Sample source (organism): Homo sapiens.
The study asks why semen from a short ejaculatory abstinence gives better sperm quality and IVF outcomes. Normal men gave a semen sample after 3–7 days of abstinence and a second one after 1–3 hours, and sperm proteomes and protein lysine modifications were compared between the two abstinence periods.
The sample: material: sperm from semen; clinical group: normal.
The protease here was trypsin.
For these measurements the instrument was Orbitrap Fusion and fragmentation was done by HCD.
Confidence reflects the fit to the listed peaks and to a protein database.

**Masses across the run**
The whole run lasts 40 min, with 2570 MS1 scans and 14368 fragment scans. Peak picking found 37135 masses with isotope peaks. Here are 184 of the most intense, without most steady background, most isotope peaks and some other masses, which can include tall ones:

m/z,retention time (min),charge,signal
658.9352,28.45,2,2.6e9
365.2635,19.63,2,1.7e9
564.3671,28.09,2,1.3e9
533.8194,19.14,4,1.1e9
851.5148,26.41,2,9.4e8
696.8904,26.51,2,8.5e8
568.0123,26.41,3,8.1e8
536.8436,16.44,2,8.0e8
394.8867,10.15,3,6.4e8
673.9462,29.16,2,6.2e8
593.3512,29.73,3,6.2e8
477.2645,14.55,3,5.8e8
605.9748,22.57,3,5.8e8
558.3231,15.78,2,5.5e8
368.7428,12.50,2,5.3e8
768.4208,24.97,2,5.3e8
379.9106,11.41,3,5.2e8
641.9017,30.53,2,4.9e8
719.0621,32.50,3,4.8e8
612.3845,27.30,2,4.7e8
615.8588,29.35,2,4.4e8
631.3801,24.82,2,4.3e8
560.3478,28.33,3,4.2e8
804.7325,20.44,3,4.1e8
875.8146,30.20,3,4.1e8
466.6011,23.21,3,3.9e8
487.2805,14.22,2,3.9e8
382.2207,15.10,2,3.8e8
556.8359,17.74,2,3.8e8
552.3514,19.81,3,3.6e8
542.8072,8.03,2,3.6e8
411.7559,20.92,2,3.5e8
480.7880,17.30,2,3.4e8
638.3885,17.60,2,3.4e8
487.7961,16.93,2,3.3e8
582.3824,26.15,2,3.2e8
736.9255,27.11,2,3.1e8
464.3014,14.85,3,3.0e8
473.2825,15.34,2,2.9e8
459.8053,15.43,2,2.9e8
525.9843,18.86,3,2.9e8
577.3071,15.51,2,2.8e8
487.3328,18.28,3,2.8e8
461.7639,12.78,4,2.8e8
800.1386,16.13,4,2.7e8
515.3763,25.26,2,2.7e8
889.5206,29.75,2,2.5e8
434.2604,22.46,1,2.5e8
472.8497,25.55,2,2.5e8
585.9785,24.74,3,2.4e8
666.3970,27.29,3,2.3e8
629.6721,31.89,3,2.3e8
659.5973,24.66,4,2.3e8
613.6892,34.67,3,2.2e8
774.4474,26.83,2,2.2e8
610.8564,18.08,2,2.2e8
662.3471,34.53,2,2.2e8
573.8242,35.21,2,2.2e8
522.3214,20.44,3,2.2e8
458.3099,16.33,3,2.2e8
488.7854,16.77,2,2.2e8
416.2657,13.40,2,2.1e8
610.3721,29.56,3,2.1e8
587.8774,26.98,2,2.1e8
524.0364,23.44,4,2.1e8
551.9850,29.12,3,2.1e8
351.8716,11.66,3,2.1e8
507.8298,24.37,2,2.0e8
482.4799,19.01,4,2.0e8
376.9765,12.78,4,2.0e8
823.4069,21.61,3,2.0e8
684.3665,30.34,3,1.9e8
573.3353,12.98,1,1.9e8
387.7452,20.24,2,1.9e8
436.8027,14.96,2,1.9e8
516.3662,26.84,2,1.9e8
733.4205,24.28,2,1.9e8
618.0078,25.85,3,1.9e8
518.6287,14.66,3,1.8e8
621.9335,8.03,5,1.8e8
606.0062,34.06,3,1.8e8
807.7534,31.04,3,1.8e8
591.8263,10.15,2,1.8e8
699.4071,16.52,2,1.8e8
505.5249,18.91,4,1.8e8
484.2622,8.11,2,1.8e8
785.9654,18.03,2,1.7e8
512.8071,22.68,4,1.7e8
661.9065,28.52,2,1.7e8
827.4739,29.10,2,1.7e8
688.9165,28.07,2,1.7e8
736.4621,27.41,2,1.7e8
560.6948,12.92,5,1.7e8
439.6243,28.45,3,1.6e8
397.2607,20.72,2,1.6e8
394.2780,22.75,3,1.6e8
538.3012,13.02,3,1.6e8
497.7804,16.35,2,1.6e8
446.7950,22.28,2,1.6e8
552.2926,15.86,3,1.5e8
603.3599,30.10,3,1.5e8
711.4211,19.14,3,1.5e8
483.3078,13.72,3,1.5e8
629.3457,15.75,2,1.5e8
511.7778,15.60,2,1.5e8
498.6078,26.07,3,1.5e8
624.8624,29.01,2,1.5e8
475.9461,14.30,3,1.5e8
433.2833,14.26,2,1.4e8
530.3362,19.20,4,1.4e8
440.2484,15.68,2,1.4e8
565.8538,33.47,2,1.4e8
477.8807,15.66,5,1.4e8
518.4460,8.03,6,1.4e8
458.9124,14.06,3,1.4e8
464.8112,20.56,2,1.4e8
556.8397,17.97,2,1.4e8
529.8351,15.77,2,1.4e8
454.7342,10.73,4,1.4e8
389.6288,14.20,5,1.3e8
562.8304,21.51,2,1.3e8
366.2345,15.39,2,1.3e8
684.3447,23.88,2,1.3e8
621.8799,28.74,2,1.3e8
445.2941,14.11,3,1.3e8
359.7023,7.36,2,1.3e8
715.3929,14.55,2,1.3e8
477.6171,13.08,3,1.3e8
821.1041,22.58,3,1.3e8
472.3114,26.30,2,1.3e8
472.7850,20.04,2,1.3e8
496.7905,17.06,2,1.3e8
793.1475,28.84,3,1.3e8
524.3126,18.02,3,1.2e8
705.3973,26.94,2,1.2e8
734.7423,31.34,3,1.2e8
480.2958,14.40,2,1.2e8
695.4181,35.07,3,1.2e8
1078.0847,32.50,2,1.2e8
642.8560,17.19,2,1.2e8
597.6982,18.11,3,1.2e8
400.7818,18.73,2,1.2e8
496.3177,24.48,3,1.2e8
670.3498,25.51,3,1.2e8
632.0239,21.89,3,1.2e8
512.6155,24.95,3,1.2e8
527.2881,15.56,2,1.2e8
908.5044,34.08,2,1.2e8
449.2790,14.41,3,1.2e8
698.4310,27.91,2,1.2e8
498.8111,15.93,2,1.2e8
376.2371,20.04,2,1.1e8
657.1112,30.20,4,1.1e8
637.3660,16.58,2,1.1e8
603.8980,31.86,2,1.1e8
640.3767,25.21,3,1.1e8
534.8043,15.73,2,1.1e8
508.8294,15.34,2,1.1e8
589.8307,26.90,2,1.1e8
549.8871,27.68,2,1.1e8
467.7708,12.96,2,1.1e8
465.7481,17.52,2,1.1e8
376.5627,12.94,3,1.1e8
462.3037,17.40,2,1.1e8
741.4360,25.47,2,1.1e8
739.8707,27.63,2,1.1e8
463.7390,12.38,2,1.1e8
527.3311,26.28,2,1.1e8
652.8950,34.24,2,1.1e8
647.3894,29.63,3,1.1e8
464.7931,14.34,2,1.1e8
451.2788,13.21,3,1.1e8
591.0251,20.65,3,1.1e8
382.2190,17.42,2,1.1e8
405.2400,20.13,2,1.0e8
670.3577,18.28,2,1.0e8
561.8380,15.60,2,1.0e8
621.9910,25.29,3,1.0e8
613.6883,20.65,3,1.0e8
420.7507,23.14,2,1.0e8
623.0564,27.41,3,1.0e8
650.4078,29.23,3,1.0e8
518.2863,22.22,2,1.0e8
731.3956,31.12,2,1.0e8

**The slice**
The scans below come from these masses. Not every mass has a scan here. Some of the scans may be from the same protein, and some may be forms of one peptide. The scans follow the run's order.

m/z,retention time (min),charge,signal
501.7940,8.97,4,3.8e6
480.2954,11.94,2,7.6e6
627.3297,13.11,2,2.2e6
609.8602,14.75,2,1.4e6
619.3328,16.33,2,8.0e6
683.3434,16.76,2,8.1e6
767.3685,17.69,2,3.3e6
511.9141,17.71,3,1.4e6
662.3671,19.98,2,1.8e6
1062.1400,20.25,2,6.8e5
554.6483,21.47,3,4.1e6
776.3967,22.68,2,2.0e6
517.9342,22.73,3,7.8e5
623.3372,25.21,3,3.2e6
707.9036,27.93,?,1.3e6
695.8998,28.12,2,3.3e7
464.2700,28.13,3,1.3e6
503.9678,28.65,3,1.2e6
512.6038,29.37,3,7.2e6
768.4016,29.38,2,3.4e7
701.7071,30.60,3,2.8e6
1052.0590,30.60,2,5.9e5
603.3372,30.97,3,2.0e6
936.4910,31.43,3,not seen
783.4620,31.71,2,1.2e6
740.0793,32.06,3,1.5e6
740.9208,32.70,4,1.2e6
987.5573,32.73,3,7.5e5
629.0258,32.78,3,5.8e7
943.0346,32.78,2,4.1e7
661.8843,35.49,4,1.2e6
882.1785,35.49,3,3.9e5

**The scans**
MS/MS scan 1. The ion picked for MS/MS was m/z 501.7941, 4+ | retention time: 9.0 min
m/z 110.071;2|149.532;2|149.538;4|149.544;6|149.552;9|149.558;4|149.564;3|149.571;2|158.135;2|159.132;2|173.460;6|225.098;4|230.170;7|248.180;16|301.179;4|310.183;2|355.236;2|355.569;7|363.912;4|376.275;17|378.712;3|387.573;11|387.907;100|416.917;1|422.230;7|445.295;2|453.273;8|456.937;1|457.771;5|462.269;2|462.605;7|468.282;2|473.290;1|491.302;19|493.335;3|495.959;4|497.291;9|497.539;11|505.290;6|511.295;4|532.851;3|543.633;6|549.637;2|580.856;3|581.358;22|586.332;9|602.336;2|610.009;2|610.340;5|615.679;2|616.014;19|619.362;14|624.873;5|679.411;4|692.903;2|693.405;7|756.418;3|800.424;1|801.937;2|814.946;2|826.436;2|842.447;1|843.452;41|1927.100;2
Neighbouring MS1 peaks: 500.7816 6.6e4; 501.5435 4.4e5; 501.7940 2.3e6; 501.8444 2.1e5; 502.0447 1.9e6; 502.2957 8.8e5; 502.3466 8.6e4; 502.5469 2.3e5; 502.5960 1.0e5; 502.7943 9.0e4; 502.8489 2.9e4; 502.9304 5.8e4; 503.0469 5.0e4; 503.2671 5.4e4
ID: unassigned

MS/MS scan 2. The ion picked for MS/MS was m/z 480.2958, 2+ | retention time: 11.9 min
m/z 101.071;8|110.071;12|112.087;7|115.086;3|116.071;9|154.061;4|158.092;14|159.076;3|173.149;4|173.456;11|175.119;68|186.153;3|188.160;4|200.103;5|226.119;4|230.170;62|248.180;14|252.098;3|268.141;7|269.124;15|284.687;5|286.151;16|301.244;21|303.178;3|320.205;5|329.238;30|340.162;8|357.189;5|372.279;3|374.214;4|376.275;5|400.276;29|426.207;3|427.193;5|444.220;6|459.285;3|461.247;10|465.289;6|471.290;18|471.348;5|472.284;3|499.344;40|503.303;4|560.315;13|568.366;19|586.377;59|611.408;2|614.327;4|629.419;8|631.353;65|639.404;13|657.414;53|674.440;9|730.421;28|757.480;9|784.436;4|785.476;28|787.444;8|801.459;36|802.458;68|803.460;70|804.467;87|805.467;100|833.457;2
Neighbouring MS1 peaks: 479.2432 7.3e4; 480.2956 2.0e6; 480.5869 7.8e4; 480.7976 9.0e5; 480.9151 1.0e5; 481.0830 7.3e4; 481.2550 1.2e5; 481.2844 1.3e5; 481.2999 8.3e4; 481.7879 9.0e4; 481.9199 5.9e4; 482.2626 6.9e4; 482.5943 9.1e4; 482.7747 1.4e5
ID: (tmt)-VAVSAQR
Estimated probability: 0.99
Source protein: Isoform 7 of Septin-4 (SEPTIN4, O43236-7) (or a close relative)
Matched peaks:
immonium Q: 101.071
immonium R-NH3: 112.087
y1-NH3+: 158.092
int. SA: 159.076
y1+: 175.119
int. AQ: 200.103
whole tag: 230.170
y2-NH3+: 286.151
a1+: 301.244
y2+: 303.178
b1+: 329.238
y3-NH3+: 357.189
a2+: 372.279
y3+: 374.214
b2+: 400.276
y4-NH3+: 444.220
y4+: 461.247
parent-H2O++: 471.290
a3+: 471.348
b3+: 499.344
y5+: 560.315
b4-H2O+: 568.366
b4+: 586.377
y6-NH3+: 614.327
a5+: 629.419
y6+: 631.353
b5-H2O+: 639.404
b5+: 657.414
a6+: 757.480
b6+: 785.476

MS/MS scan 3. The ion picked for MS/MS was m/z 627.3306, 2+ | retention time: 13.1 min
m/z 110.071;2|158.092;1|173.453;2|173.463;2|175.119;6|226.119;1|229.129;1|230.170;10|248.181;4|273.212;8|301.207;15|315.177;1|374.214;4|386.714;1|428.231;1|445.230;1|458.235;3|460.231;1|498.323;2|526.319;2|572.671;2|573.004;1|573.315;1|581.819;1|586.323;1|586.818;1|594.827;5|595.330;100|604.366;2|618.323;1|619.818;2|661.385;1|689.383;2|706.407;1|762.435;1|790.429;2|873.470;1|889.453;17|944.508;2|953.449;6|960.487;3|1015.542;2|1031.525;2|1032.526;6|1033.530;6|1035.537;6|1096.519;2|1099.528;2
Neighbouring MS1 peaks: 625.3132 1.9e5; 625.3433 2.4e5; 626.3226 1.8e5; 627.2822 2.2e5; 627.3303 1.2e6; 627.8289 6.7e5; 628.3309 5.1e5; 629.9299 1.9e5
ID: (tmt)-APQYTM(ox)AAR
Estimated probability: 0.99
Source protein: Ciliary microtubule associated protein 1A (CIMAP1A, Q96PU9)
Matched peaks:
y1-NH3+: 158.092
y1+: 175.119
y2-NH3+: 229.129
whole tag: 230.170
a1+: 273.212
b1+: 301.207
a3+: 498.323
b3+: 526.319
parent-CH4SO++: 595.330
parent-H2O++: 618.323
a4+: 661.385
b4+: 689.383
a5+: 762.435
b5+: 790.429
b6-CH4SO+: 873.470
y8-CH4SO+: 889.453
b7-CH4SO+: 944.508
y8+: 953.449
b8-CH4SO+: 1015.542

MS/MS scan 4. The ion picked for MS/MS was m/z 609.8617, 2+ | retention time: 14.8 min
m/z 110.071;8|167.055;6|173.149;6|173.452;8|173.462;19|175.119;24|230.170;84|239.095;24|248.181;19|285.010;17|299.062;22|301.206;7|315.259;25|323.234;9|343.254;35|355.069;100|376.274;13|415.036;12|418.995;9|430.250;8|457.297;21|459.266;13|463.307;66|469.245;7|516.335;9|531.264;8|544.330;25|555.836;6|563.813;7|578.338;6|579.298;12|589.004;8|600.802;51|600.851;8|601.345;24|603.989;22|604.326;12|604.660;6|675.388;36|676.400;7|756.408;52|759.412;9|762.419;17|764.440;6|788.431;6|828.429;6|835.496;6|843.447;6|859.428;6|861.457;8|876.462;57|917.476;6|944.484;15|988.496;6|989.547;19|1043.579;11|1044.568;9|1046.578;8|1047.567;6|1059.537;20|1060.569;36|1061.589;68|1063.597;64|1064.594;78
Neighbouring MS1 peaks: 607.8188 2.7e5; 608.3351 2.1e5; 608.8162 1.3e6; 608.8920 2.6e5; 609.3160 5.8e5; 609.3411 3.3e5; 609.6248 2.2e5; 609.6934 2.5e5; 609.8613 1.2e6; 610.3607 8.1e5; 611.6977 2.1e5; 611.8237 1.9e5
ID: (tmt)-INSPN(deam)SK(tmt)
Estimated probability: 0.99
Source protein: Trifunctional enzyme subunit alpha, mitochondrial (HADHA, P40939)
Matched peaks:
whole tag: 230.170
a1+: 315.259
b1+: 343.254
y1+: 376.274
b2+: 457.297
y2+: 463.307
a3+: 516.335
b3+: 544.330
y3+: 578.338
parent-H2O++: 600.851
parent-NH3++: 601.345
y4+: 675.388
b5+: 756.408
y5+: 762.419
b6+: 843.447
y6-NH3+: 859.428
y6+: 876.462

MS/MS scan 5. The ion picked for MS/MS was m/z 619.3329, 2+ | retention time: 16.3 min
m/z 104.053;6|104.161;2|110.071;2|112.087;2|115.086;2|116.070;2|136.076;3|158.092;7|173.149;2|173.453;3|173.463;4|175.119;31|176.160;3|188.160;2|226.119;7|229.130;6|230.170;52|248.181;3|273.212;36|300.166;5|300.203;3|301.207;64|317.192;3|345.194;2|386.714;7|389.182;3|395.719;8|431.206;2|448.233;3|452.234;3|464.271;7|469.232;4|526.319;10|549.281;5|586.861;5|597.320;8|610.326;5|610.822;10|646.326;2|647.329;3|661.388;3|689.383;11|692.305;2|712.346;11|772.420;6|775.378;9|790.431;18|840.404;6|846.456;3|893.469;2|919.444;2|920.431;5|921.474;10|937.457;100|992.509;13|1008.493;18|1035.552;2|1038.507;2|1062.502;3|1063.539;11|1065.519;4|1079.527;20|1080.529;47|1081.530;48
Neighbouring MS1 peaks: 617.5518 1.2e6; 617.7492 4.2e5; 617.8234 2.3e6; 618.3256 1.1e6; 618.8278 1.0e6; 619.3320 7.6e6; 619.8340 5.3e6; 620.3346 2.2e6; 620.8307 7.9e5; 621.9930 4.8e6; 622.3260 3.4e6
Compared with scan 3, the neutral mass is about 16.00 Da lighter. The peaks in common include scan 3's b1+, b3+, b4+, b5+ and y1+. Moved by the same mass: that scan's y8+ to 937.457.
ID: (tmt)-APQYTMAAR
Estimated probability: 0.99
Source protein: Ciliary microtubule associated protein 1A (CIMAP1A, Q96PU9)
Matched peaks:
immonium M: 104.053
immonium R-NH3: 112.087
immonium Y: 136.076
y1-NH3+: 158.092
y1+: 175.119
int. PQ: 226.119
y2-NH3+: 229.130
whole tag: 230.170
a1+: 273.212
y3-NH3+: 300.166
b1+: 301.207
y3+: 317.192
int. PQY: 389.182
y4-NH3+: 431.206
y4+: 448.233
y8++: 469.232
b3+: 526.319
y5+: 549.281
parent-H2O++: 610.326
parent-NH3++: 610.822
a4+: 661.388
b4+: 689.383
int. PQYTMA: 692.305
y6+: 712.346
b5-H2O+: 772.420
b5+: 790.431
y7+: 840.404
y8-H2O+: 919.444
y8-NH3+: 920.431
b6+: 921.474
y8+: 937.457
b7+: 992.509
a8+: 1035.552
b8+: 1063.539

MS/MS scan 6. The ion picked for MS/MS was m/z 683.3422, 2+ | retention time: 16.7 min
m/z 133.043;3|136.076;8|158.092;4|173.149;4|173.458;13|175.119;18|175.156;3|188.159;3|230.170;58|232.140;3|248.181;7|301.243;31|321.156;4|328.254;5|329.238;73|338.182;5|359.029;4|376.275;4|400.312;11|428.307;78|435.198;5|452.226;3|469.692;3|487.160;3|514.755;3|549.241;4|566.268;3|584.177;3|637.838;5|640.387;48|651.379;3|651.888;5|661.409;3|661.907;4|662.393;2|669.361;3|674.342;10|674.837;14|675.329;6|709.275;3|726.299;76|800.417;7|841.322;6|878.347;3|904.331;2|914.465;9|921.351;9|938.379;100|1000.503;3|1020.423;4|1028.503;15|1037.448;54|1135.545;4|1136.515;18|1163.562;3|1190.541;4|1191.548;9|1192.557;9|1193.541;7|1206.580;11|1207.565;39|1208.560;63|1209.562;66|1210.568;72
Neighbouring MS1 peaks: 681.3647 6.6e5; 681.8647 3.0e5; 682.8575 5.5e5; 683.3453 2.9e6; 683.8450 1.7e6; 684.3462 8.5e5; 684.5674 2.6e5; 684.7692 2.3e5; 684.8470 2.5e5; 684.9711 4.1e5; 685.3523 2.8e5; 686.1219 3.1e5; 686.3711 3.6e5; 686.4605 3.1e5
ID: (tmt)-VVPDC(cam)NNYR
Estimated probability: 0.99
Source protein: Phosphatidylethanolamine-binding protein 4 (PEBP4, Q96S96)
Matched peaks:
immonium C(cam): 133.043
immonium Y: 136.076
y1-NH3+: 158.092
y1+: 175.119
whole tag: 230.170
a1+: 301.243
y2-NH3+: 321.156
b1+: 329.238
y2+: 338.182
a2+: 400.312
b2+: 428.307
y3-NH3+: 435.198
y3+: 452.226
y7++: 469.692
int. PDC(cam)N: 487.160
y4-NH3+: 549.241
y4+: 566.268
b4+: 640.387
parent-H2O++: 674.342
parent-H2O++ iso1: 674.837
y5-NH3+: 709.275
y5+: 726.299
b5+: 800.417
y6+: 841.322
b6+: 914.465
y7-NH3+: 921.351
y7+: 938.379
a7+: 1000.503
y8-NH3+: 1020.423
b7+: 1028.503
y8+: 1037.448

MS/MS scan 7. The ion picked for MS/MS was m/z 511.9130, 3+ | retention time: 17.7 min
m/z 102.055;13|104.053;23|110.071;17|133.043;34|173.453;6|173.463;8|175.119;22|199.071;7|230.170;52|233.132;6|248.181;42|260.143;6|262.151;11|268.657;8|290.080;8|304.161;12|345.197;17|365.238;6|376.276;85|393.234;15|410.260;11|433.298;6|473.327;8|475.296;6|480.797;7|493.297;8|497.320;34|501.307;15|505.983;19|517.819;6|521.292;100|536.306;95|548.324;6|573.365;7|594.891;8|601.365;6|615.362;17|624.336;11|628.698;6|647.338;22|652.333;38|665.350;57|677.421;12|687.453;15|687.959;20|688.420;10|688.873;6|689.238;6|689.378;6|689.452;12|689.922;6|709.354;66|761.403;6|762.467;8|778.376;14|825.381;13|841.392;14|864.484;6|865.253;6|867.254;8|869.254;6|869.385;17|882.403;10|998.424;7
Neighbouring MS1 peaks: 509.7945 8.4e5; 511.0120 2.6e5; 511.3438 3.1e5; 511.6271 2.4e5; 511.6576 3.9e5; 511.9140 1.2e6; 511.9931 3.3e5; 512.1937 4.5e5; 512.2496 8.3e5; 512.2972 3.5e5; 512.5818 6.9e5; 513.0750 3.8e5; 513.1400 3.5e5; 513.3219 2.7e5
ID: (tmt)-YQMGC(cam)EC(cam)K(tmt)
Estimated probability: 0.99
Source protein: Metalloproteinase inhibitor 2 (TIMP2, P16035)
Matched peaks:
immonium E: 102.055
immonium M: 104.053
immonium C(cam): 133.043
whole tag: 230.170
y2-NH3++: 260.143
y2++: 268.657
int. C(cam)E: 290.080
a1+: 365.238
y1+: 376.276
b1+: 393.234
a2+: 493.297
b2+: 521.292
y2+: 536.306
a3+: 624.336
y3-H2O+: 647.338
b3+: 652.333
y3+: 665.350
b4+: 709.354
y4+: 825.381
a5+: 841.392
b5+: 869.385
y5+: 882.403
b6+: 998.424

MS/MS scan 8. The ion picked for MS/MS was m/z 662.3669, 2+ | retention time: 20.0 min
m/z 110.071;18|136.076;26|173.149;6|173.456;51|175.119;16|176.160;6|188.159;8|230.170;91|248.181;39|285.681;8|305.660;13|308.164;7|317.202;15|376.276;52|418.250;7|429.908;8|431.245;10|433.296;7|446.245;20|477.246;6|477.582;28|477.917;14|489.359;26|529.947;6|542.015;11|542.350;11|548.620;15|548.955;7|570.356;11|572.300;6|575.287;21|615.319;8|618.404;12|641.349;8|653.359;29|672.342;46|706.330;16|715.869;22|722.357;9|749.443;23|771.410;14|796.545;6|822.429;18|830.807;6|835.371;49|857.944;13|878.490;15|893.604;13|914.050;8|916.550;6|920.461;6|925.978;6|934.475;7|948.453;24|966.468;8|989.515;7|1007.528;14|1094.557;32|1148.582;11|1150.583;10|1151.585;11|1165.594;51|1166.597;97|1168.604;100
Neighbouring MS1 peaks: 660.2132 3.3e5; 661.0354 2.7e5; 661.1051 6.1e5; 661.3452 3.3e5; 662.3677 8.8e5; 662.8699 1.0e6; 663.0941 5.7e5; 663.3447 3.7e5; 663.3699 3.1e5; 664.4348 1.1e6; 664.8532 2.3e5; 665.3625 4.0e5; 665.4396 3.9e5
ID: (tmt)-SEEMELK(tmt)
Estimated probability: 0.99
Source protein: Dynein axonemal heavy chain 2 (DNAH2, Q9P225)
Matched peaks:
whole tag: 230.170
b1+: 317.202
y1+: 376.276
a2+: 418.250
b2+: 446.245
y2+: 489.359
b3+: 575.287
y3+: 618.404
parent-H2O++: 653.359
b4+: 706.330
y4+: 749.443
b5+: 835.371
y5+: 878.490
a6+: 920.461
b6+: 948.453
y6-H2O+: 989.515
y6+: 1007.528

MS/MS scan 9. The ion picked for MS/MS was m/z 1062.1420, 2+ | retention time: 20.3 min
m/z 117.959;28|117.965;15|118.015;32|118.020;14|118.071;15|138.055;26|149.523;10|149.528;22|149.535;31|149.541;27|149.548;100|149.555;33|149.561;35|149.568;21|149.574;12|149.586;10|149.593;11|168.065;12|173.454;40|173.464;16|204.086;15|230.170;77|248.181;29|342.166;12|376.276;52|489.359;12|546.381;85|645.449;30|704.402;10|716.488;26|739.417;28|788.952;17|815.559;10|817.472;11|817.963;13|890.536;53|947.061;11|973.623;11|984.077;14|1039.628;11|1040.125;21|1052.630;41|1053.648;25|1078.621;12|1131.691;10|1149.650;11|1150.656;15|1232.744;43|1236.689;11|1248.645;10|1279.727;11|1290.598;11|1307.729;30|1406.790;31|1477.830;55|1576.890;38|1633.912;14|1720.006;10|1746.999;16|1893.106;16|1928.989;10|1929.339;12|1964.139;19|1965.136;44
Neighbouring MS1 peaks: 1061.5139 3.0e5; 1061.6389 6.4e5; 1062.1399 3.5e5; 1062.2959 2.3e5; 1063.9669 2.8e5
ID: (tmt)-TSK(tmt)DTSASAVAVGLK(tmt) isolated at M+1
Estimated probability: 0.99
Source protein: Trifunctional enzyme subunit alpha, mitochondrial (HADHA, P40939)
Matched peaks:
whole tag: 230.170
y1+: 376.276
y2+: 489.359
y3+: 546.381
y4+: 645.449
y5+: 716.488
b11++: 739.417
b12++: 788.952
y6+: 815.559
b4+: 890.536
y8+: 973.623
parent-H2O++: 1052.630
b6+: 1078.621
y10+: 1131.691
b7+: 1149.650
b7+ iso1: 1150.656
y11+: 1232.744
b8+: 1236.689
a9+: 1279.727
b9+: 1307.729
b10+: 1406.790
b11+: 1477.830
b12+: 1576.890
b13+: 1633.912
b14+: 1746.999

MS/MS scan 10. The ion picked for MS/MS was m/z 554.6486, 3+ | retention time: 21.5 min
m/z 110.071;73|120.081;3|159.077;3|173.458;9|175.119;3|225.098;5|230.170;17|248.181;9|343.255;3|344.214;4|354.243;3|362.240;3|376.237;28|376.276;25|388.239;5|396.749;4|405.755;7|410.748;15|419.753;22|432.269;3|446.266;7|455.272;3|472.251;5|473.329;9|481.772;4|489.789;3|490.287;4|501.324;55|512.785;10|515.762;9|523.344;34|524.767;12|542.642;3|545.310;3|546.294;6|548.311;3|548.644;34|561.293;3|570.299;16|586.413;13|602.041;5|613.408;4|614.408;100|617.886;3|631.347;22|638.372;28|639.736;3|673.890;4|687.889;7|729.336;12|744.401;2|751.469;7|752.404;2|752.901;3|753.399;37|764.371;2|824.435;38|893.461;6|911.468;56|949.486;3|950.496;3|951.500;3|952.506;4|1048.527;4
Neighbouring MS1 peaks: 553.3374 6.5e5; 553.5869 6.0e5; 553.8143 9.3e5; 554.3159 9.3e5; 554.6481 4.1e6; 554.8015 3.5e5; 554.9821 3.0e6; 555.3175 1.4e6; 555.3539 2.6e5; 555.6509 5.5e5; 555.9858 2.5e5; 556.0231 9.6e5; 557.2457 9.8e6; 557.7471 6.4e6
ID: (tmt)-TGLIHSADDFK(tmt)
Estimated probability: 0.99
Source protein: Dynein axonemal heavy chain 2 (DNAH2, Q9P225)
Matched peaks:
immonium H: 110.071
immonium F: 120.081
int. SA: 159.077
int. HS: 225.098
whole tag: 230.170
b5++: 376.237
y1+: 376.276
b2+: 388.239
b6-H2O++: 410.748
b6++: 419.753
b7-H2O++: 446.266
b7++: 455.272
a3+: 473.329
b3+: 501.324
b8++: 512.785
y7-H2O++: 515.762
y2+: 523.344
y7++: 524.767
parent-H2O+++: 548.644
b9-H2O++: 561.293
b9++: 570.299
a4+: 586.413
b4+: 614.408
y3+: 638.372
b5+: 751.469
y4+: 753.399
y5+: 824.435
y6-H2O+: 893.461
y6+: 911.468
y7+: 1048.527

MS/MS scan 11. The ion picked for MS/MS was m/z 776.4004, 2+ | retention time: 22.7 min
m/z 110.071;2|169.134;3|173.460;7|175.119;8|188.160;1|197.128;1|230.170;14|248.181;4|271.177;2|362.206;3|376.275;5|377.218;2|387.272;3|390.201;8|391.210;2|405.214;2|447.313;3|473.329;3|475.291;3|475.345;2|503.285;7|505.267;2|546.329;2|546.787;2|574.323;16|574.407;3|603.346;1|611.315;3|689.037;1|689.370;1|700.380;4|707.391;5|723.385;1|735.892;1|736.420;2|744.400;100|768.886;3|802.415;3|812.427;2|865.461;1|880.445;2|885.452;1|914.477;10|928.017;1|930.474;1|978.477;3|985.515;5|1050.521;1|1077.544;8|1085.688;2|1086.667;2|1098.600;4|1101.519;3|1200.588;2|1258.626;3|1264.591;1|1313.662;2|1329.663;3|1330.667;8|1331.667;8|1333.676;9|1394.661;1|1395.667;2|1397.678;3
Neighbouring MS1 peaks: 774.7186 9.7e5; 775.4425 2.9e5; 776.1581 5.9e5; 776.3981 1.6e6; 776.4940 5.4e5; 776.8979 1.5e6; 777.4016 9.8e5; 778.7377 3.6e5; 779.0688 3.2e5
ID: (tmt)-C(cam)LAPMM(ox)SEVIR
Estimated probability: 0.90
Next best: (tmt)-C(cam)LAPM(ox)MSEVIR [0.05]
The fragments leave the site open.
Source protein: Trifunctional enzyme subunit alpha, mitochondrial (HADHA, P40939)
Matched peaks, taking the likeliest candidate:
y1+: 175.119
whole tag: 230.170
y2-NH3+: 271.177
a1+: 362.206
y3+: 387.272
b1+: 390.201
a2+: 475.291
b2+: 503.285
a3+: 546.329
b3+: 574.323
y5+: 603.346
parent-CH4SO++: 744.400
b5+: 802.415
b6-CH4SO+: 885.452
y8-CH4SO+: 914.477
y8+: 978.477
y9-CH4SO+: 985.515
y10-CH4SO+: 1098.600
b9-CH4SO+: 1200.588
b9+: 1264.591

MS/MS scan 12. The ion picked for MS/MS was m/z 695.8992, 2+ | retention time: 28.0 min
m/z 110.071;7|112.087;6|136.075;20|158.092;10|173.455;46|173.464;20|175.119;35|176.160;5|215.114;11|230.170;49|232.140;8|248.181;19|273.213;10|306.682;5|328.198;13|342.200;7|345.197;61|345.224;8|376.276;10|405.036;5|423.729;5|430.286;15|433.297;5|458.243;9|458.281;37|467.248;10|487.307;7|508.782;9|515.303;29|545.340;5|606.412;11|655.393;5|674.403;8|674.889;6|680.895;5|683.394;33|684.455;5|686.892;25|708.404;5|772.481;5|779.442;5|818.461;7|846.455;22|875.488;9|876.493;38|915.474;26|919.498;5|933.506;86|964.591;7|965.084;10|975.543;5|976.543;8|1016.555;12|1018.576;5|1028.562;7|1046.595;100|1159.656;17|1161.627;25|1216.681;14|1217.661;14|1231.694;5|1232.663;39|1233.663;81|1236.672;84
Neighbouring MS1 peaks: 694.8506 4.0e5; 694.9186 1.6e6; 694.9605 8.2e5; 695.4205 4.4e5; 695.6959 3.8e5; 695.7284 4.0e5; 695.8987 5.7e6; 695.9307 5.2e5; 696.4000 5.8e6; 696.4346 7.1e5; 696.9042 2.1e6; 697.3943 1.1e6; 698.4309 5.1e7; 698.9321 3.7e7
ID: (tmt)-DLGPAYSILGR
Estimated probability: 0.99
Source protein: Ciliary microtubule associated protein 1A (CIMAP1A, Q96PU9)
Matched peaks:
immonium R-NH3: 112.087
immonium Y: 136.075
y1-NH3+: 158.092
y1+: 175.119
y2-NH3+: 215.114
whole tag: 230.170
y2+: 232.140
y3-NH3+: 328.198
b1+: 345.197
y3+: 345.224
a2+: 430.286
b2+: 458.281
a3+: 487.307
b3+: 515.303
y5+: 545.340
a5+: 655.393
b5+: 683.394
parent-H2O++: 686.892
y6+: 708.404
y7+: 779.442
a6+: 818.461
b6+: 846.455
y8+: 876.493
b7-H2O+: 915.474
b8-H2O+: 1028.562
y10+: 1046.595
b9+: 1159.656
b10+: 1216.681

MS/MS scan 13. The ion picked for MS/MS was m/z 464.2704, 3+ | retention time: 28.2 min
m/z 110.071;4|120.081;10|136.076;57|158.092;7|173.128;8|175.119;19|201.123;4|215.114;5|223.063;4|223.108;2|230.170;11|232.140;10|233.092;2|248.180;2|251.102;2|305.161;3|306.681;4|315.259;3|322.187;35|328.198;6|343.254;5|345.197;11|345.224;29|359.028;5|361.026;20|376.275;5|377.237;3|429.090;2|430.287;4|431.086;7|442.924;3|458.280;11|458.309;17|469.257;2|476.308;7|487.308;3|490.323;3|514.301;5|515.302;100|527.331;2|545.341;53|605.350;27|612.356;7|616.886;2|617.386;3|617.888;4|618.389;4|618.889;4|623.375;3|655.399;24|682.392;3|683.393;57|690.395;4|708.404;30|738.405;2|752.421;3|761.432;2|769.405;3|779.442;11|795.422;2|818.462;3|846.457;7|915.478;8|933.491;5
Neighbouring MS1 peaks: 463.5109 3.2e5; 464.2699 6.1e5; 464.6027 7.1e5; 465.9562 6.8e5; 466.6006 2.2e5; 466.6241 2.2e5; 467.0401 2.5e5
Same neutral mass as scan 12, at another charge and at about the same time. Shared peaks include scan 12's b5+, b6+, y1+, y2+, y3+, y5+, y6+ and y7+.
ID: (tmt)-DLGPAYSILGR
Estimated probability: 0.99
Source protein: Ciliary microtubule associated protein 1A (CIMAP1A, Q96PU9)
Matched peaks:
immonium Y: 136.076
y1-NH3+: 158.092
int. SI-CO: 173.128
y1+: 175.119
int. SI: 201.123
y2-NH3+: 215.114
int. YS-CO: 223.108
whole tag: 230.170
y2+: 232.140
int. YS-H2O: 233.092
int. YS: 251.102
y3-NH3+: 328.198
b1+: 345.197
y3+: 345.224
a2+: 430.287
b2+: 458.280
y4+: 458.309
a3+: 487.308
b3+: 515.302
y5-H2O+: 527.331
y5+: 545.341
b4+: 612.356
a5+: 655.399
b5+: 683.393
y6-H2O+: 690.395
y6+: 708.404
y7-H2O+: 761.432
y7+: 779.442
a6+: 818.462
b6+: 846.457
b7-H2O+: 915.478
b7+: 933.491

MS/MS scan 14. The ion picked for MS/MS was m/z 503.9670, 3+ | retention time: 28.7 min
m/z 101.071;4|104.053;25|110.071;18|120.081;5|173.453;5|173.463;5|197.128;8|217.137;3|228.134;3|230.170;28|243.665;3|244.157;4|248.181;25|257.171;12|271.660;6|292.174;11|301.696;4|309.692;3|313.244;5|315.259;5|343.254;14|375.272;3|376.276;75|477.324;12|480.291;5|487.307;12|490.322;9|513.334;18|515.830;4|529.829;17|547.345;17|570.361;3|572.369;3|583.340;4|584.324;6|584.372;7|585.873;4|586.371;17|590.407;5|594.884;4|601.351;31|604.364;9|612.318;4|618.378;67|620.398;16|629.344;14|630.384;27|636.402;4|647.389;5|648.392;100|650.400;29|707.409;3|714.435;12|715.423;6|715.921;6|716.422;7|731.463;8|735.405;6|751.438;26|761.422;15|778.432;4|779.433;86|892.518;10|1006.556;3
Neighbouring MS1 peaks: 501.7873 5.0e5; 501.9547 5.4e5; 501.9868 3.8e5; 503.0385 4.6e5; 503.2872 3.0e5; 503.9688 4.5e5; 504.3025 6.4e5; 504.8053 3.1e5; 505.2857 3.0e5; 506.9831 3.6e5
ID: (tmt)-IFGTMINQK(tmt)
Estimated probability: 0.99
Source protein: Dynein axonemal heavy chain 2 (DNAH2, Q9P225)
Matched peaks:
immonium Q: 101.071
immonium M: 104.053
immonium F: 120.081
int. IN: 228.134
whole tag: 230.170
y2-NH3++: 244.157
y3++: 309.692
a1+: 315.259
b1+: 343.254
y1+: 376.276
y2-NH3+: 487.307
b2+: 490.322
b3+: 547.345
y8++: 584.324
y3-NH3+: 601.351
y3+: 618.378
a4+: 620.398
b4-H2O+: 630.384
b4+: 648.392
y4-NH3+: 714.435
y4+: 731.463
a5+: 751.438
b5-H2O+: 761.422
b5+: 779.433
b6+: 892.518
b7+: 1006.556

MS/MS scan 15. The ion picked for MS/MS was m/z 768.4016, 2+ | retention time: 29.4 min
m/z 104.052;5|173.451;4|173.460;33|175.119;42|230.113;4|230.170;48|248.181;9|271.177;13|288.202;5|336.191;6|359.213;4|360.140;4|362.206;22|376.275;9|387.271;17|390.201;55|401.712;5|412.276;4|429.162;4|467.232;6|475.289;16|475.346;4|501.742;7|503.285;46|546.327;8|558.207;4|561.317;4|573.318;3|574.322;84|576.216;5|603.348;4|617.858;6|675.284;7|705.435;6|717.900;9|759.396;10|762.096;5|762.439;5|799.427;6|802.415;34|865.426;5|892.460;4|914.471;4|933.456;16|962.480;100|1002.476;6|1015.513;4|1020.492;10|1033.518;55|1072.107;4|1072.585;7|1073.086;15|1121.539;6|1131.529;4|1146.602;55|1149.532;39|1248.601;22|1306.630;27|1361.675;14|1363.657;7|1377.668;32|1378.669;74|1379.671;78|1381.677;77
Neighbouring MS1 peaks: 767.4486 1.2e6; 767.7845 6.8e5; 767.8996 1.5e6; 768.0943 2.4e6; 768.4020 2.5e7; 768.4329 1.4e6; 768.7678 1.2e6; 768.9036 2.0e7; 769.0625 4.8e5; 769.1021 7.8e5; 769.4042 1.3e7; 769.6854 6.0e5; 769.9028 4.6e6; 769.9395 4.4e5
Relative to scan 11, this peptide measures about 16.00 Da lighter. Recurring here: scan 11's b1+, b2+, b3+, b5+, y1+, y3+ and y5+. Moved by the same mass: scan 11's b9+ to 1248.601, y8+ to 962.480.
ID: (tmt)-C(cam)LAPMMSEVIR
Estimated probability: 0.99
Source protein: Trifunctional enzyme subunit alpha, mitochondrial (HADHA, P40939)
Matched peaks:
immonium M: 104.052
y1+: 175.119
whole tag: 230.170
y2-NH3+: 271.177
y2+: 288.202
int. PMM: 360.140
a1+: 362.206
y3+: 387.271
b1+: 390.201
a2+: 475.289
b2+: 503.285
a3+: 546.327
b3+: 574.322
int. PMMSE: 576.216
y5+: 603.348
int. PMMSEV: 675.284
parent-H2O++: 759.396
b5+: 802.415
y7+: 865.426
b6+: 933.456
y8+: 962.480
b7-H2O+: 1002.476
y9-H2O+: 1015.513
b7+: 1020.492
y9+: 1033.518
a8+: 1121.539
b8-H2O+: 1131.529
y10+: 1146.602
b8+: 1149.532
b9+: 1248.601
b10+: 1361.675

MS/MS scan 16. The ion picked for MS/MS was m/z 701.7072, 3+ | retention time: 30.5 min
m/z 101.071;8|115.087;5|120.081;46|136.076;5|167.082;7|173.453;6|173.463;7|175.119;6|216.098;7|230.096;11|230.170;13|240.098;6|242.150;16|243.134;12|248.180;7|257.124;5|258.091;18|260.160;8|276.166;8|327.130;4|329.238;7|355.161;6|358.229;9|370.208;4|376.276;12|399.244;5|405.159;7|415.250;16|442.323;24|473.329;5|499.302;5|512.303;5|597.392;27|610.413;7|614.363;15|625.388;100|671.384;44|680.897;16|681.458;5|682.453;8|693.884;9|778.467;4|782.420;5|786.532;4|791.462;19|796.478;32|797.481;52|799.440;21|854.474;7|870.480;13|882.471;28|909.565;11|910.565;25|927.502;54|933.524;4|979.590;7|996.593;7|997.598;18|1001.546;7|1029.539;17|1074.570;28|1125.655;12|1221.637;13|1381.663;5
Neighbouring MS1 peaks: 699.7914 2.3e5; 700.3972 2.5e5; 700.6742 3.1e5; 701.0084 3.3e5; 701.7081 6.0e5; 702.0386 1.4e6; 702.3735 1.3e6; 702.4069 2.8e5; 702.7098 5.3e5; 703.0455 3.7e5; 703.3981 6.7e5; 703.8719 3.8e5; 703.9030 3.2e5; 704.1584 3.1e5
ID: (tmt)-QGPLPC(cam)FFGAQGPQITR
Estimated probability: 0.99
Source protein: Dynein axonemal heavy chain 2 (DNAH2, Q9P225)
Matched peaks:
immonium Q: 101.071
immonium F: 120.081
y1+: 175.119
int. PC(cam)-CO: 230.096
whole tag: 230.170
int. QI: 242.150
int. GAQ: 257.124
int. PC(cam): 258.091
y2+: 276.166
b1+: 358.229
int. PC(cam)F: 405.159
b2+: 415.250
y4-H2O+: 499.302
b3+: 512.303
a4+: 597.392
y5+: 614.363
b4+: 625.388
y6+: 671.384
y7-NH3+: 782.420
y7+: 799.440
a6+: 854.474
y8+: 870.480
b6+: 882.471
y9+: 927.502
a7+: 1001.546
b7+: 1029.539
y10+: 1074.570
y11+: 1221.637
y12+: 1381.663

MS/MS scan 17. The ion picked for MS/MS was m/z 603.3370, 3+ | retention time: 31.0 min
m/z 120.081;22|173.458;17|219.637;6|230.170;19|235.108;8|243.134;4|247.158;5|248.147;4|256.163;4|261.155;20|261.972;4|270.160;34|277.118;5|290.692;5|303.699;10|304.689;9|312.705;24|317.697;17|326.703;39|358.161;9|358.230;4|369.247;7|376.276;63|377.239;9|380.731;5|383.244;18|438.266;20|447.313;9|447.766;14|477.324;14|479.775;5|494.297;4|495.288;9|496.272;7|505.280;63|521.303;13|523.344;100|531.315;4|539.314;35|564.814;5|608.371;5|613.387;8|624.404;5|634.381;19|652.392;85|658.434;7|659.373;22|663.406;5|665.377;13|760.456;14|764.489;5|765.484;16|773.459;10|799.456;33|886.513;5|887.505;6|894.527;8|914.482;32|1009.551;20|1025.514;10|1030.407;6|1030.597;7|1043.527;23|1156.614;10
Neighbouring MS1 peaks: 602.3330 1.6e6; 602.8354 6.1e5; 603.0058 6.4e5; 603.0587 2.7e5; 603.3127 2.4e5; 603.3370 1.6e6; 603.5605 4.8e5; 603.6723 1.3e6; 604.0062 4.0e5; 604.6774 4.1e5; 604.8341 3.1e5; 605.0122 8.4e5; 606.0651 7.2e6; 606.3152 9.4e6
ID: (tmt)-AHTLLEDFEFK(tmt)
Estimated probability: 0.99
Source protein: Dynein axonemal heavy chain 2 (DNAH2, Q9P225)
Matched peaks:
immonium F: 120.081
b2++: 219.637
whole tag: 230.170
int. LE: 243.134
b3-H2O++: 261.155
b3++: 270.160
int. FE: 277.118
b4-H2O++: 317.697
b4++: 326.703
int. LED: 358.161
y1+: 376.276
b5++: 383.244
b2+: 438.266
b6++: 447.766
b7-H2O++: 496.272
b7++: 505.280
b3-H2O+: 521.303
y2+: 523.344
b3+: 539.314
a4+: 624.404
b4-H2O+: 634.381
b4+: 652.392
b5+: 765.484
y4+: 799.456
b6+: 894.527
y5+: 914.482
b7+: 1009.551
y6-H2O+: 1025.514
y6+: 1043.527
b8+: 1156.614

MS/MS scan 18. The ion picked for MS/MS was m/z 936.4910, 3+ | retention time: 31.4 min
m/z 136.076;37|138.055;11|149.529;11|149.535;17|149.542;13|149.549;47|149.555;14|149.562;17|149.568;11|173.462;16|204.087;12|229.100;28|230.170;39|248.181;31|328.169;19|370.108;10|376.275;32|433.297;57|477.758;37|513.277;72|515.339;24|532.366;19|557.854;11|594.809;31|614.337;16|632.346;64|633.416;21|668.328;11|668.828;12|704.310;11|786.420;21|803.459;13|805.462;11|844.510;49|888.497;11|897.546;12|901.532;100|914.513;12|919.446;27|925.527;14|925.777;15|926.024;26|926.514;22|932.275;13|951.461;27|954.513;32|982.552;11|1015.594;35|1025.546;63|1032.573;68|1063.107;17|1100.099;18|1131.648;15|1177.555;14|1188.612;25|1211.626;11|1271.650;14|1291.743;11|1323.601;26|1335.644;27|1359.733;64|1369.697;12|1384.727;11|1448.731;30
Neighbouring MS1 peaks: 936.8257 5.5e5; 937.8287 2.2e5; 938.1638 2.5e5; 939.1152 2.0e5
ID: (tmt)-VDSTPGPAAYM(ox)LPMVMGPNTVGK(tmt)
Estimated probability: 0.99
Source protein: Ciliary microtubule associated protein 1A (CIMAP1A, Q96PU9)
Matched peaks:
immonium Y: 136.076
int. PM: 229.100
whole tag: 230.170
int. PMV: 328.169
y1+: 376.275
y2+: 433.297
y3-NH3+: 515.339
y3+: 532.366
b4-H2O+: 614.337
b4+: 632.346
y4+: 633.416
b6+: 786.420
y6+: 844.510
y7+: 901.532
a8+: 926.514
b8+: 954.513
b9+: 1025.546
y8+: 1032.573
y9+: 1131.648
b10+: 1188.612
b11-CH4SO+: 1271.650
b11+: 1335.644
y11+: 1359.733
b12-CH4SO+: 1384.727
b12+: 1448.731

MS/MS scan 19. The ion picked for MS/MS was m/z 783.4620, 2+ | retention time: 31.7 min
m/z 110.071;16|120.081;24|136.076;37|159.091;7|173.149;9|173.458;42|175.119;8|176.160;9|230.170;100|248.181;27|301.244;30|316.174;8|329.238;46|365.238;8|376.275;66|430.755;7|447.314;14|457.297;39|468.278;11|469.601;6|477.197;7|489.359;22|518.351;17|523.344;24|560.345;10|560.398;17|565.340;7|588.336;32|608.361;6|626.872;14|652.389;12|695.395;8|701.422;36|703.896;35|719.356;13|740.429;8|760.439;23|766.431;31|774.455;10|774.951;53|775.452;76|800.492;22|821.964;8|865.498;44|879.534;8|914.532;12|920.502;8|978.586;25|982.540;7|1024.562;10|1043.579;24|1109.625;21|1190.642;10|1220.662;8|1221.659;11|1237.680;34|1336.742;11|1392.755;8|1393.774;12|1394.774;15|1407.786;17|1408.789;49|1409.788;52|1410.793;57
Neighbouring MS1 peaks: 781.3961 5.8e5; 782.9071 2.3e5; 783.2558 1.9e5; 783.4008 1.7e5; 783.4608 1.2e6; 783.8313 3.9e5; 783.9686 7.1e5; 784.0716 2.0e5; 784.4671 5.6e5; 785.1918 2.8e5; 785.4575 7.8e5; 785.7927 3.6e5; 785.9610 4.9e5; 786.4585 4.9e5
ID: (tmt)-VQMIVNEFK(tmt)
Estimated probability: 0.99
Source protein: Dynein axonemal heavy chain 2 (DNAH2, Q9P225)
Matched peaks:
immonium F: 120.081
whole tag: 230.170
a1+: 301.244
b1+: 329.238
y1+: 376.275
b2+: 457.297
y2+: 523.344
a3+: 560.345
b3+: 588.336
y3+: 652.389
b4+: 701.422
y4+: 766.431
parent-H2O++: 774.455
parent-NH3++: 774.951
parent-NH3++ iso1: 775.452
b5+: 800.492
y5+: 865.498
b6+: 914.532
y6+: 978.586
b7+: 1043.579
y7+: 1109.625
b8+: 1190.642
y8-NH3+: 1220.662
y8-NH3+ iso1: 1221.659
y8+: 1237.680

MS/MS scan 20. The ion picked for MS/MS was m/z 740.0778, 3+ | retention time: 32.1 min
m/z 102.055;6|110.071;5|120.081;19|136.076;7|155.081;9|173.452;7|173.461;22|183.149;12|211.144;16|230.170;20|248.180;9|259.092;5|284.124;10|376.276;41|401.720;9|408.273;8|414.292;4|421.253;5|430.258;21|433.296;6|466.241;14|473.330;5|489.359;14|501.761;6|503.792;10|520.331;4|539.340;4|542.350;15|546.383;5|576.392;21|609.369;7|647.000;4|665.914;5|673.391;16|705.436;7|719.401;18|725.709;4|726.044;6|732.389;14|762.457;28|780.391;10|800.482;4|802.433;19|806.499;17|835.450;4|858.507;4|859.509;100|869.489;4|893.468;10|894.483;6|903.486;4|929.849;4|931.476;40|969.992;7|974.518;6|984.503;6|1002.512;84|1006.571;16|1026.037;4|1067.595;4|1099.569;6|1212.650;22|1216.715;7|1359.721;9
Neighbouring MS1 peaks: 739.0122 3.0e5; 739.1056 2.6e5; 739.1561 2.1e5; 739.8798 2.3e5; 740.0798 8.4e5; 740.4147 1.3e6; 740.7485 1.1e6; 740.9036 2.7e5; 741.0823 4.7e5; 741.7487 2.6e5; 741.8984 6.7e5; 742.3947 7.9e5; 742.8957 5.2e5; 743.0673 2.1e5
ID: (tmt)-LAQMEEAPLFPGESIK(tmt)
Estimated probability: 0.99
Source protein: Phosphatidylinositol-3-phosphate phosphatase MTMR1 (MTMR1, Q13613)
Matched peaks:
immonium E: 102.055
immonium F: 120.081
int. PG: 155.081
int. PL-CO: 183.149
int. PL: 211.144
whole tag: 230.170
int. EE: 259.092
int. PGE: 284.124
y1+: 376.276
b2+: 414.292
y6-H2O++: 421.253
y6++: 430.258
y2+: 489.359
y7++: 503.792
b3+: 542.350
y3+: 576.392
b4+: 673.391
y4+: 705.436
y5+: 762.457
b5+: 802.433
y6+: 859.509
a6+: 903.486
b6+: 931.476
a7+: 974.518
b7-H2O+: 984.503
b7+: 1002.512
y7+: 1006.571
b8+: 1099.569
b9+: 1212.650
y9+: 1216.715
b10+: 1359.721

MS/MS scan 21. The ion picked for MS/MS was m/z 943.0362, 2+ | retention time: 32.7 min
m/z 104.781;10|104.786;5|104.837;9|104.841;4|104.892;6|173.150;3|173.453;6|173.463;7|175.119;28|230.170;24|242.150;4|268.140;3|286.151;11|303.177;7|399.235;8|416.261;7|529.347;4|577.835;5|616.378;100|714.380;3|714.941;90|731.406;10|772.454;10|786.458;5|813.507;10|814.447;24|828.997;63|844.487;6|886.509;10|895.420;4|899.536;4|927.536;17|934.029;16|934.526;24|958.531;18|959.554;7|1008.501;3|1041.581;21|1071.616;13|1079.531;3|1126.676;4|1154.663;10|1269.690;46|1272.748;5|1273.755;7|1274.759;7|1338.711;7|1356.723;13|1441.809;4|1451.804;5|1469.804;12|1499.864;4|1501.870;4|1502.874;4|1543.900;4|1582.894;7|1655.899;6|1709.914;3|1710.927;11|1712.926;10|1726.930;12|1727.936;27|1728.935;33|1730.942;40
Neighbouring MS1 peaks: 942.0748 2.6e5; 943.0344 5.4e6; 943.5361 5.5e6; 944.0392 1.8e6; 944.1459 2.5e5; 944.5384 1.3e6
ID: (ac)-ADLDK(tmt)LNIDSIIQR
Estimated probability: 0.99
Source protein: Serine/threonine-protein phosphatase PP1-gamma catalytic subunit (PPP1CC, P36873)
Matched peaks:
y1+: 175.119
whole tag: 230.170
int. IQ: 242.150
y2-NH3+: 286.151
y2+: 303.177
y3-NH3+: 399.235
y3+: 416.261
y4+: 529.347
b8++: 577.835
y5+: 616.378
y6-NH3+: 714.380
y10++: 714.941
y6+: 731.406
y11++: 772.454
a5+: 786.458
b5+: 814.447
y12++: 828.997
y7+: 844.487
y13++: 886.509
a6+: 899.536
b6+: 927.536
parent-H2O++: 934.029
parent-NH3++: 934.526
y8+: 958.531
b7+: 1041.581
y9+: 1071.616
b8+: 1154.663
b9+: 1269.690
b10-H2O+: 1338.711
b10+: 1356.723
a11+: 1441.809
b11-H2O+: 1451.804
b11+: 1469.804
y11+: 1543.900
b12+: 1582.894

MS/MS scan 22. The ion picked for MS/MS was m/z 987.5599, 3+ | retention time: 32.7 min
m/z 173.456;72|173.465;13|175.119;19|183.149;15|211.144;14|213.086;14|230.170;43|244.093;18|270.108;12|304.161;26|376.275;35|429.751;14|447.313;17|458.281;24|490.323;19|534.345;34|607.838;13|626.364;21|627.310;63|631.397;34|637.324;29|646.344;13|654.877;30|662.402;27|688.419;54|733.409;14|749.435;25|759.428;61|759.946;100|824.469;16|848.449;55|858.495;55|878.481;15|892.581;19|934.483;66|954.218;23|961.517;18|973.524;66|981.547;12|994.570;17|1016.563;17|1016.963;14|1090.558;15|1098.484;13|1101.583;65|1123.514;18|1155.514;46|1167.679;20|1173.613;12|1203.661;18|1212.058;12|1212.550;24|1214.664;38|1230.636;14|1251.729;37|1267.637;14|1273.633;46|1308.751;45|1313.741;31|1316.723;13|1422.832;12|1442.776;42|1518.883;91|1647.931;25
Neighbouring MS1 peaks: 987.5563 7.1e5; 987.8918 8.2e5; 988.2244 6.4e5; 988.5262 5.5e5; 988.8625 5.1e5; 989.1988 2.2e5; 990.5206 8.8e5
ID: (tmt)-K(succ)MGLVDQLVEPLGPGLK(tmt)PPEER
Estimated probability: 0.90
Source protein: Trifunctional enzyme subunit alpha, mitochondrial (HADHA, P40939)
Matched peaks:
y1+: 175.119
int. PL-CO: 183.149
int. PL: 211.144
whole tag: 230.170
int. DQ: 244.093
y2+: 304.161
b5++: 429.751
b1+: 458.281
b8++: 607.838
y9++: 626.364
y5+: 627.310
b3+: 646.344
y10++: 654.877
b4+: 759.428
y12++: 759.946
y13++: 824.469
b5+: 858.495
b6+: 973.524
parent-H2O+++: 981.547
y16++: 994.570
b7+: 1101.583
b17++: 1167.679
b8+: 1214.664
y9+: 1251.729
y10+: 1308.751
b9+: 1313.741
b10+: 1442.776
y12+: 1518.883
y13+: 1647.931

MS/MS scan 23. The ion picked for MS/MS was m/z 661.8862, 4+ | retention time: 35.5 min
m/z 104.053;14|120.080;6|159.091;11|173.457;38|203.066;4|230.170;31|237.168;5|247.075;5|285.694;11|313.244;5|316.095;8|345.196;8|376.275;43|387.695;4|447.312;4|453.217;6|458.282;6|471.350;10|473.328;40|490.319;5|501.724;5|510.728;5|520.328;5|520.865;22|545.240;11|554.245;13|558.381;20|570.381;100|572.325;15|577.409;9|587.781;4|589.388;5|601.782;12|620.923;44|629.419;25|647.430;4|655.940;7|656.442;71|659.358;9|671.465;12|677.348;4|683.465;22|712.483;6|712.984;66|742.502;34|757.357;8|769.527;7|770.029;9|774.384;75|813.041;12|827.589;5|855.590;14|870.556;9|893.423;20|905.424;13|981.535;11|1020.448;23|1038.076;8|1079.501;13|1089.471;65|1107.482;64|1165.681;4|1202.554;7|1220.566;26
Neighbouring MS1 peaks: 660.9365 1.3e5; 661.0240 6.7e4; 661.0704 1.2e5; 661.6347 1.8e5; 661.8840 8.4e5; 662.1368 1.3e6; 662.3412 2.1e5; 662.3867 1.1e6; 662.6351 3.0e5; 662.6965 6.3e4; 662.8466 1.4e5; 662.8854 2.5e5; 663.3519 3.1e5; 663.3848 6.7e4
ID: (tmt)-DLNSDMDSILASLK(tmt)LPPK(tmt)
Estimated probability: 0.99
Source protein: Trifunctional enzyme subunit alpha, mitochondrial (HADHA, P40939)
Matched peaks:
immonium M: 104.053
int. SD: 203.066
whole tag: 230.170
y2++: 237.168
int. DM: 247.075
y3++: 285.694
b1+: 345.196
y1+: 376.275
b2+: 458.282
int. LK(tmt): 471.350
y2+: 473.328
y5++: 520.865
int. SLK(tmt): 558.381
y3+: 570.381
b3+: 572.325
y6++: 577.409
y7++: 620.923
int. ASLK(tmt): 629.419
y8-H2O++: 647.430
y8++: 656.442
b4+: 659.358
int. SLK(tmt)L: 671.465
y4+: 683.465
y9++: 712.984
b5-NH3+: 757.357
y10++: 769.527
y10++ iso1: 770.029
b5+: 774.384
y11++: 813.041
y12++: 870.556
b6+: 905.424
b14++: 981.535
b7+: 1020.448
b15++: 1038.076
b8-H2O+: 1089.471
b8+: 1107.482
b9-H2O+: 1202.554
b9+: 1220.566

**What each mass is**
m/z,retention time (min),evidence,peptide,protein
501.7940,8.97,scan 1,no label,-
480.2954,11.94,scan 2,(tmt)-VAVSAQR,SEPTIN4 (or a close relative)
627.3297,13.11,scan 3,(tmt)-APQYTM(ox)AAR,CIMAP1A
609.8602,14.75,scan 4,(tmt)-INSPN(deam)SK(tmt),HADHA
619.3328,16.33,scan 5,(tmt)-APQYTMAAR,CIMAP1A
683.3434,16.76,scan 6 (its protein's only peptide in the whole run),(tmt)-VVPDC(cam)NNYR,PEBP4 (rests on one peptide)
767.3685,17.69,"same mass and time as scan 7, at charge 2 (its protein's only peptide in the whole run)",(tmt)-YQMGC(cam)EC(cam)K(tmt),TIMP2 (rests on one peptide)
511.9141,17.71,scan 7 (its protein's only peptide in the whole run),(tmt)-YQMGC(cam)EC(cam)K(tmt),TIMP2 (rests on one peptide)
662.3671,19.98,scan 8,(tmt)-SEEMELK(tmt),DNAH2
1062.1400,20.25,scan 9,(tmt)-TSK(tmt)DTSASAVAVGLK(tmt) isolated at M+1,HADHA
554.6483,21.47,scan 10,(tmt)-TGLIHSADDFK(tmt),DNAH2
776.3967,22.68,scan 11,(tmt)-C(cam)LAPMM(ox)SEVIR (site uncertain),HADHA
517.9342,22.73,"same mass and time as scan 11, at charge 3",(tmt)-C(cam)LAPMM(ox)SEVIR (site uncertain),HADHA
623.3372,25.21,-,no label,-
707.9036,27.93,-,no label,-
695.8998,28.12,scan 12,(tmt)-DLGPAYSILGR,CIMAP1A
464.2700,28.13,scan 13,(tmt)-DLGPAYSILGR,CIMAP1A
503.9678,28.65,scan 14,(tmt)-IFGTMINQK(tmt),DNAH2
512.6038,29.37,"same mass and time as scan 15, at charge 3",(tmt)-C(cam)LAPMMSEVIR,HADHA
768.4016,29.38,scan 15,(tmt)-C(cam)LAPMMSEVIR,HADHA
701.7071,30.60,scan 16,(tmt)-QGPLPC(cam)FFGAQGPQITR,DNAH2
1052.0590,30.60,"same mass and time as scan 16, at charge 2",(tmt)-QGPLPC(cam)FFGAQGPQITR,DNAH2
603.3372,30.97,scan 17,(tmt)-AHTLLEDFEFK(tmt),DNAH2
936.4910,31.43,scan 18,(tmt)-VDSTPGPAAYM(ox)LPMVMGPNTVGK(tmt),CIMAP1A
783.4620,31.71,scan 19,(tmt)-VQMIVNEFK(tmt),DNAH2
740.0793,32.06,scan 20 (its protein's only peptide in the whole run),(tmt)-LAQMEEAPLFPGESIK(tmt),MTMR1 (rests on one peptide)
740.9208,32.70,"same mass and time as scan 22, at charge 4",(tmt)-K(succ)MGLVDQLVEPLGPGLK(tmt)PPEER,HADHA
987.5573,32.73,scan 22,(tmt)-K(succ)MGLVDQLVEPLGPGLK(tmt)PPEER,HADHA
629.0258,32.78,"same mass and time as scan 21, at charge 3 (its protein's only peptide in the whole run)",(ac)-ADLDK(tmt)LNIDSIIQR,PPP1CC (rests on one peptide)
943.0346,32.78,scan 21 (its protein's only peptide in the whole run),(ac)-ADLDK(tmt)LNIDSIIQR,PPP1CC (rests on one peptide)
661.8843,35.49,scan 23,(tmt)-DLNSDMDSILASLK(tmt)LPPK(tmt),HADHA
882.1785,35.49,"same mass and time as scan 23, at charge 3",(tmt)-DLNSDMDSILASLK(tmt)LPPK(tmt),HADHA

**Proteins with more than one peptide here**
- Scans 3, 5, 12, 13 and 18: 3 peptides of Ciliary microtubule associated protein 1A (CIMAP1A, Q96PU9). These scans cover residues 82-92, 133-155 and 197-205 of its 254 residues.
- Scans 4, 9, 11, 15, 22 and 23: 5 peptides of Trifunctional enzyme subunit alpha, mitochondrial (HADHA, P40939). These scans cover residues 54-60, 214-235, 517-531, 550-560 and 647-664 of its 763 residues.
- Scans 8, 10, 14, 16, 17 and 19: 6 peptides of Dynein axonemal heavy chain 2 (DNAH2, Q9P225). These scans cover residues 406-422, 737-745, 1147-1157, 1160-1170, 2565-2573 and 3269-3275 of its 4427 residues.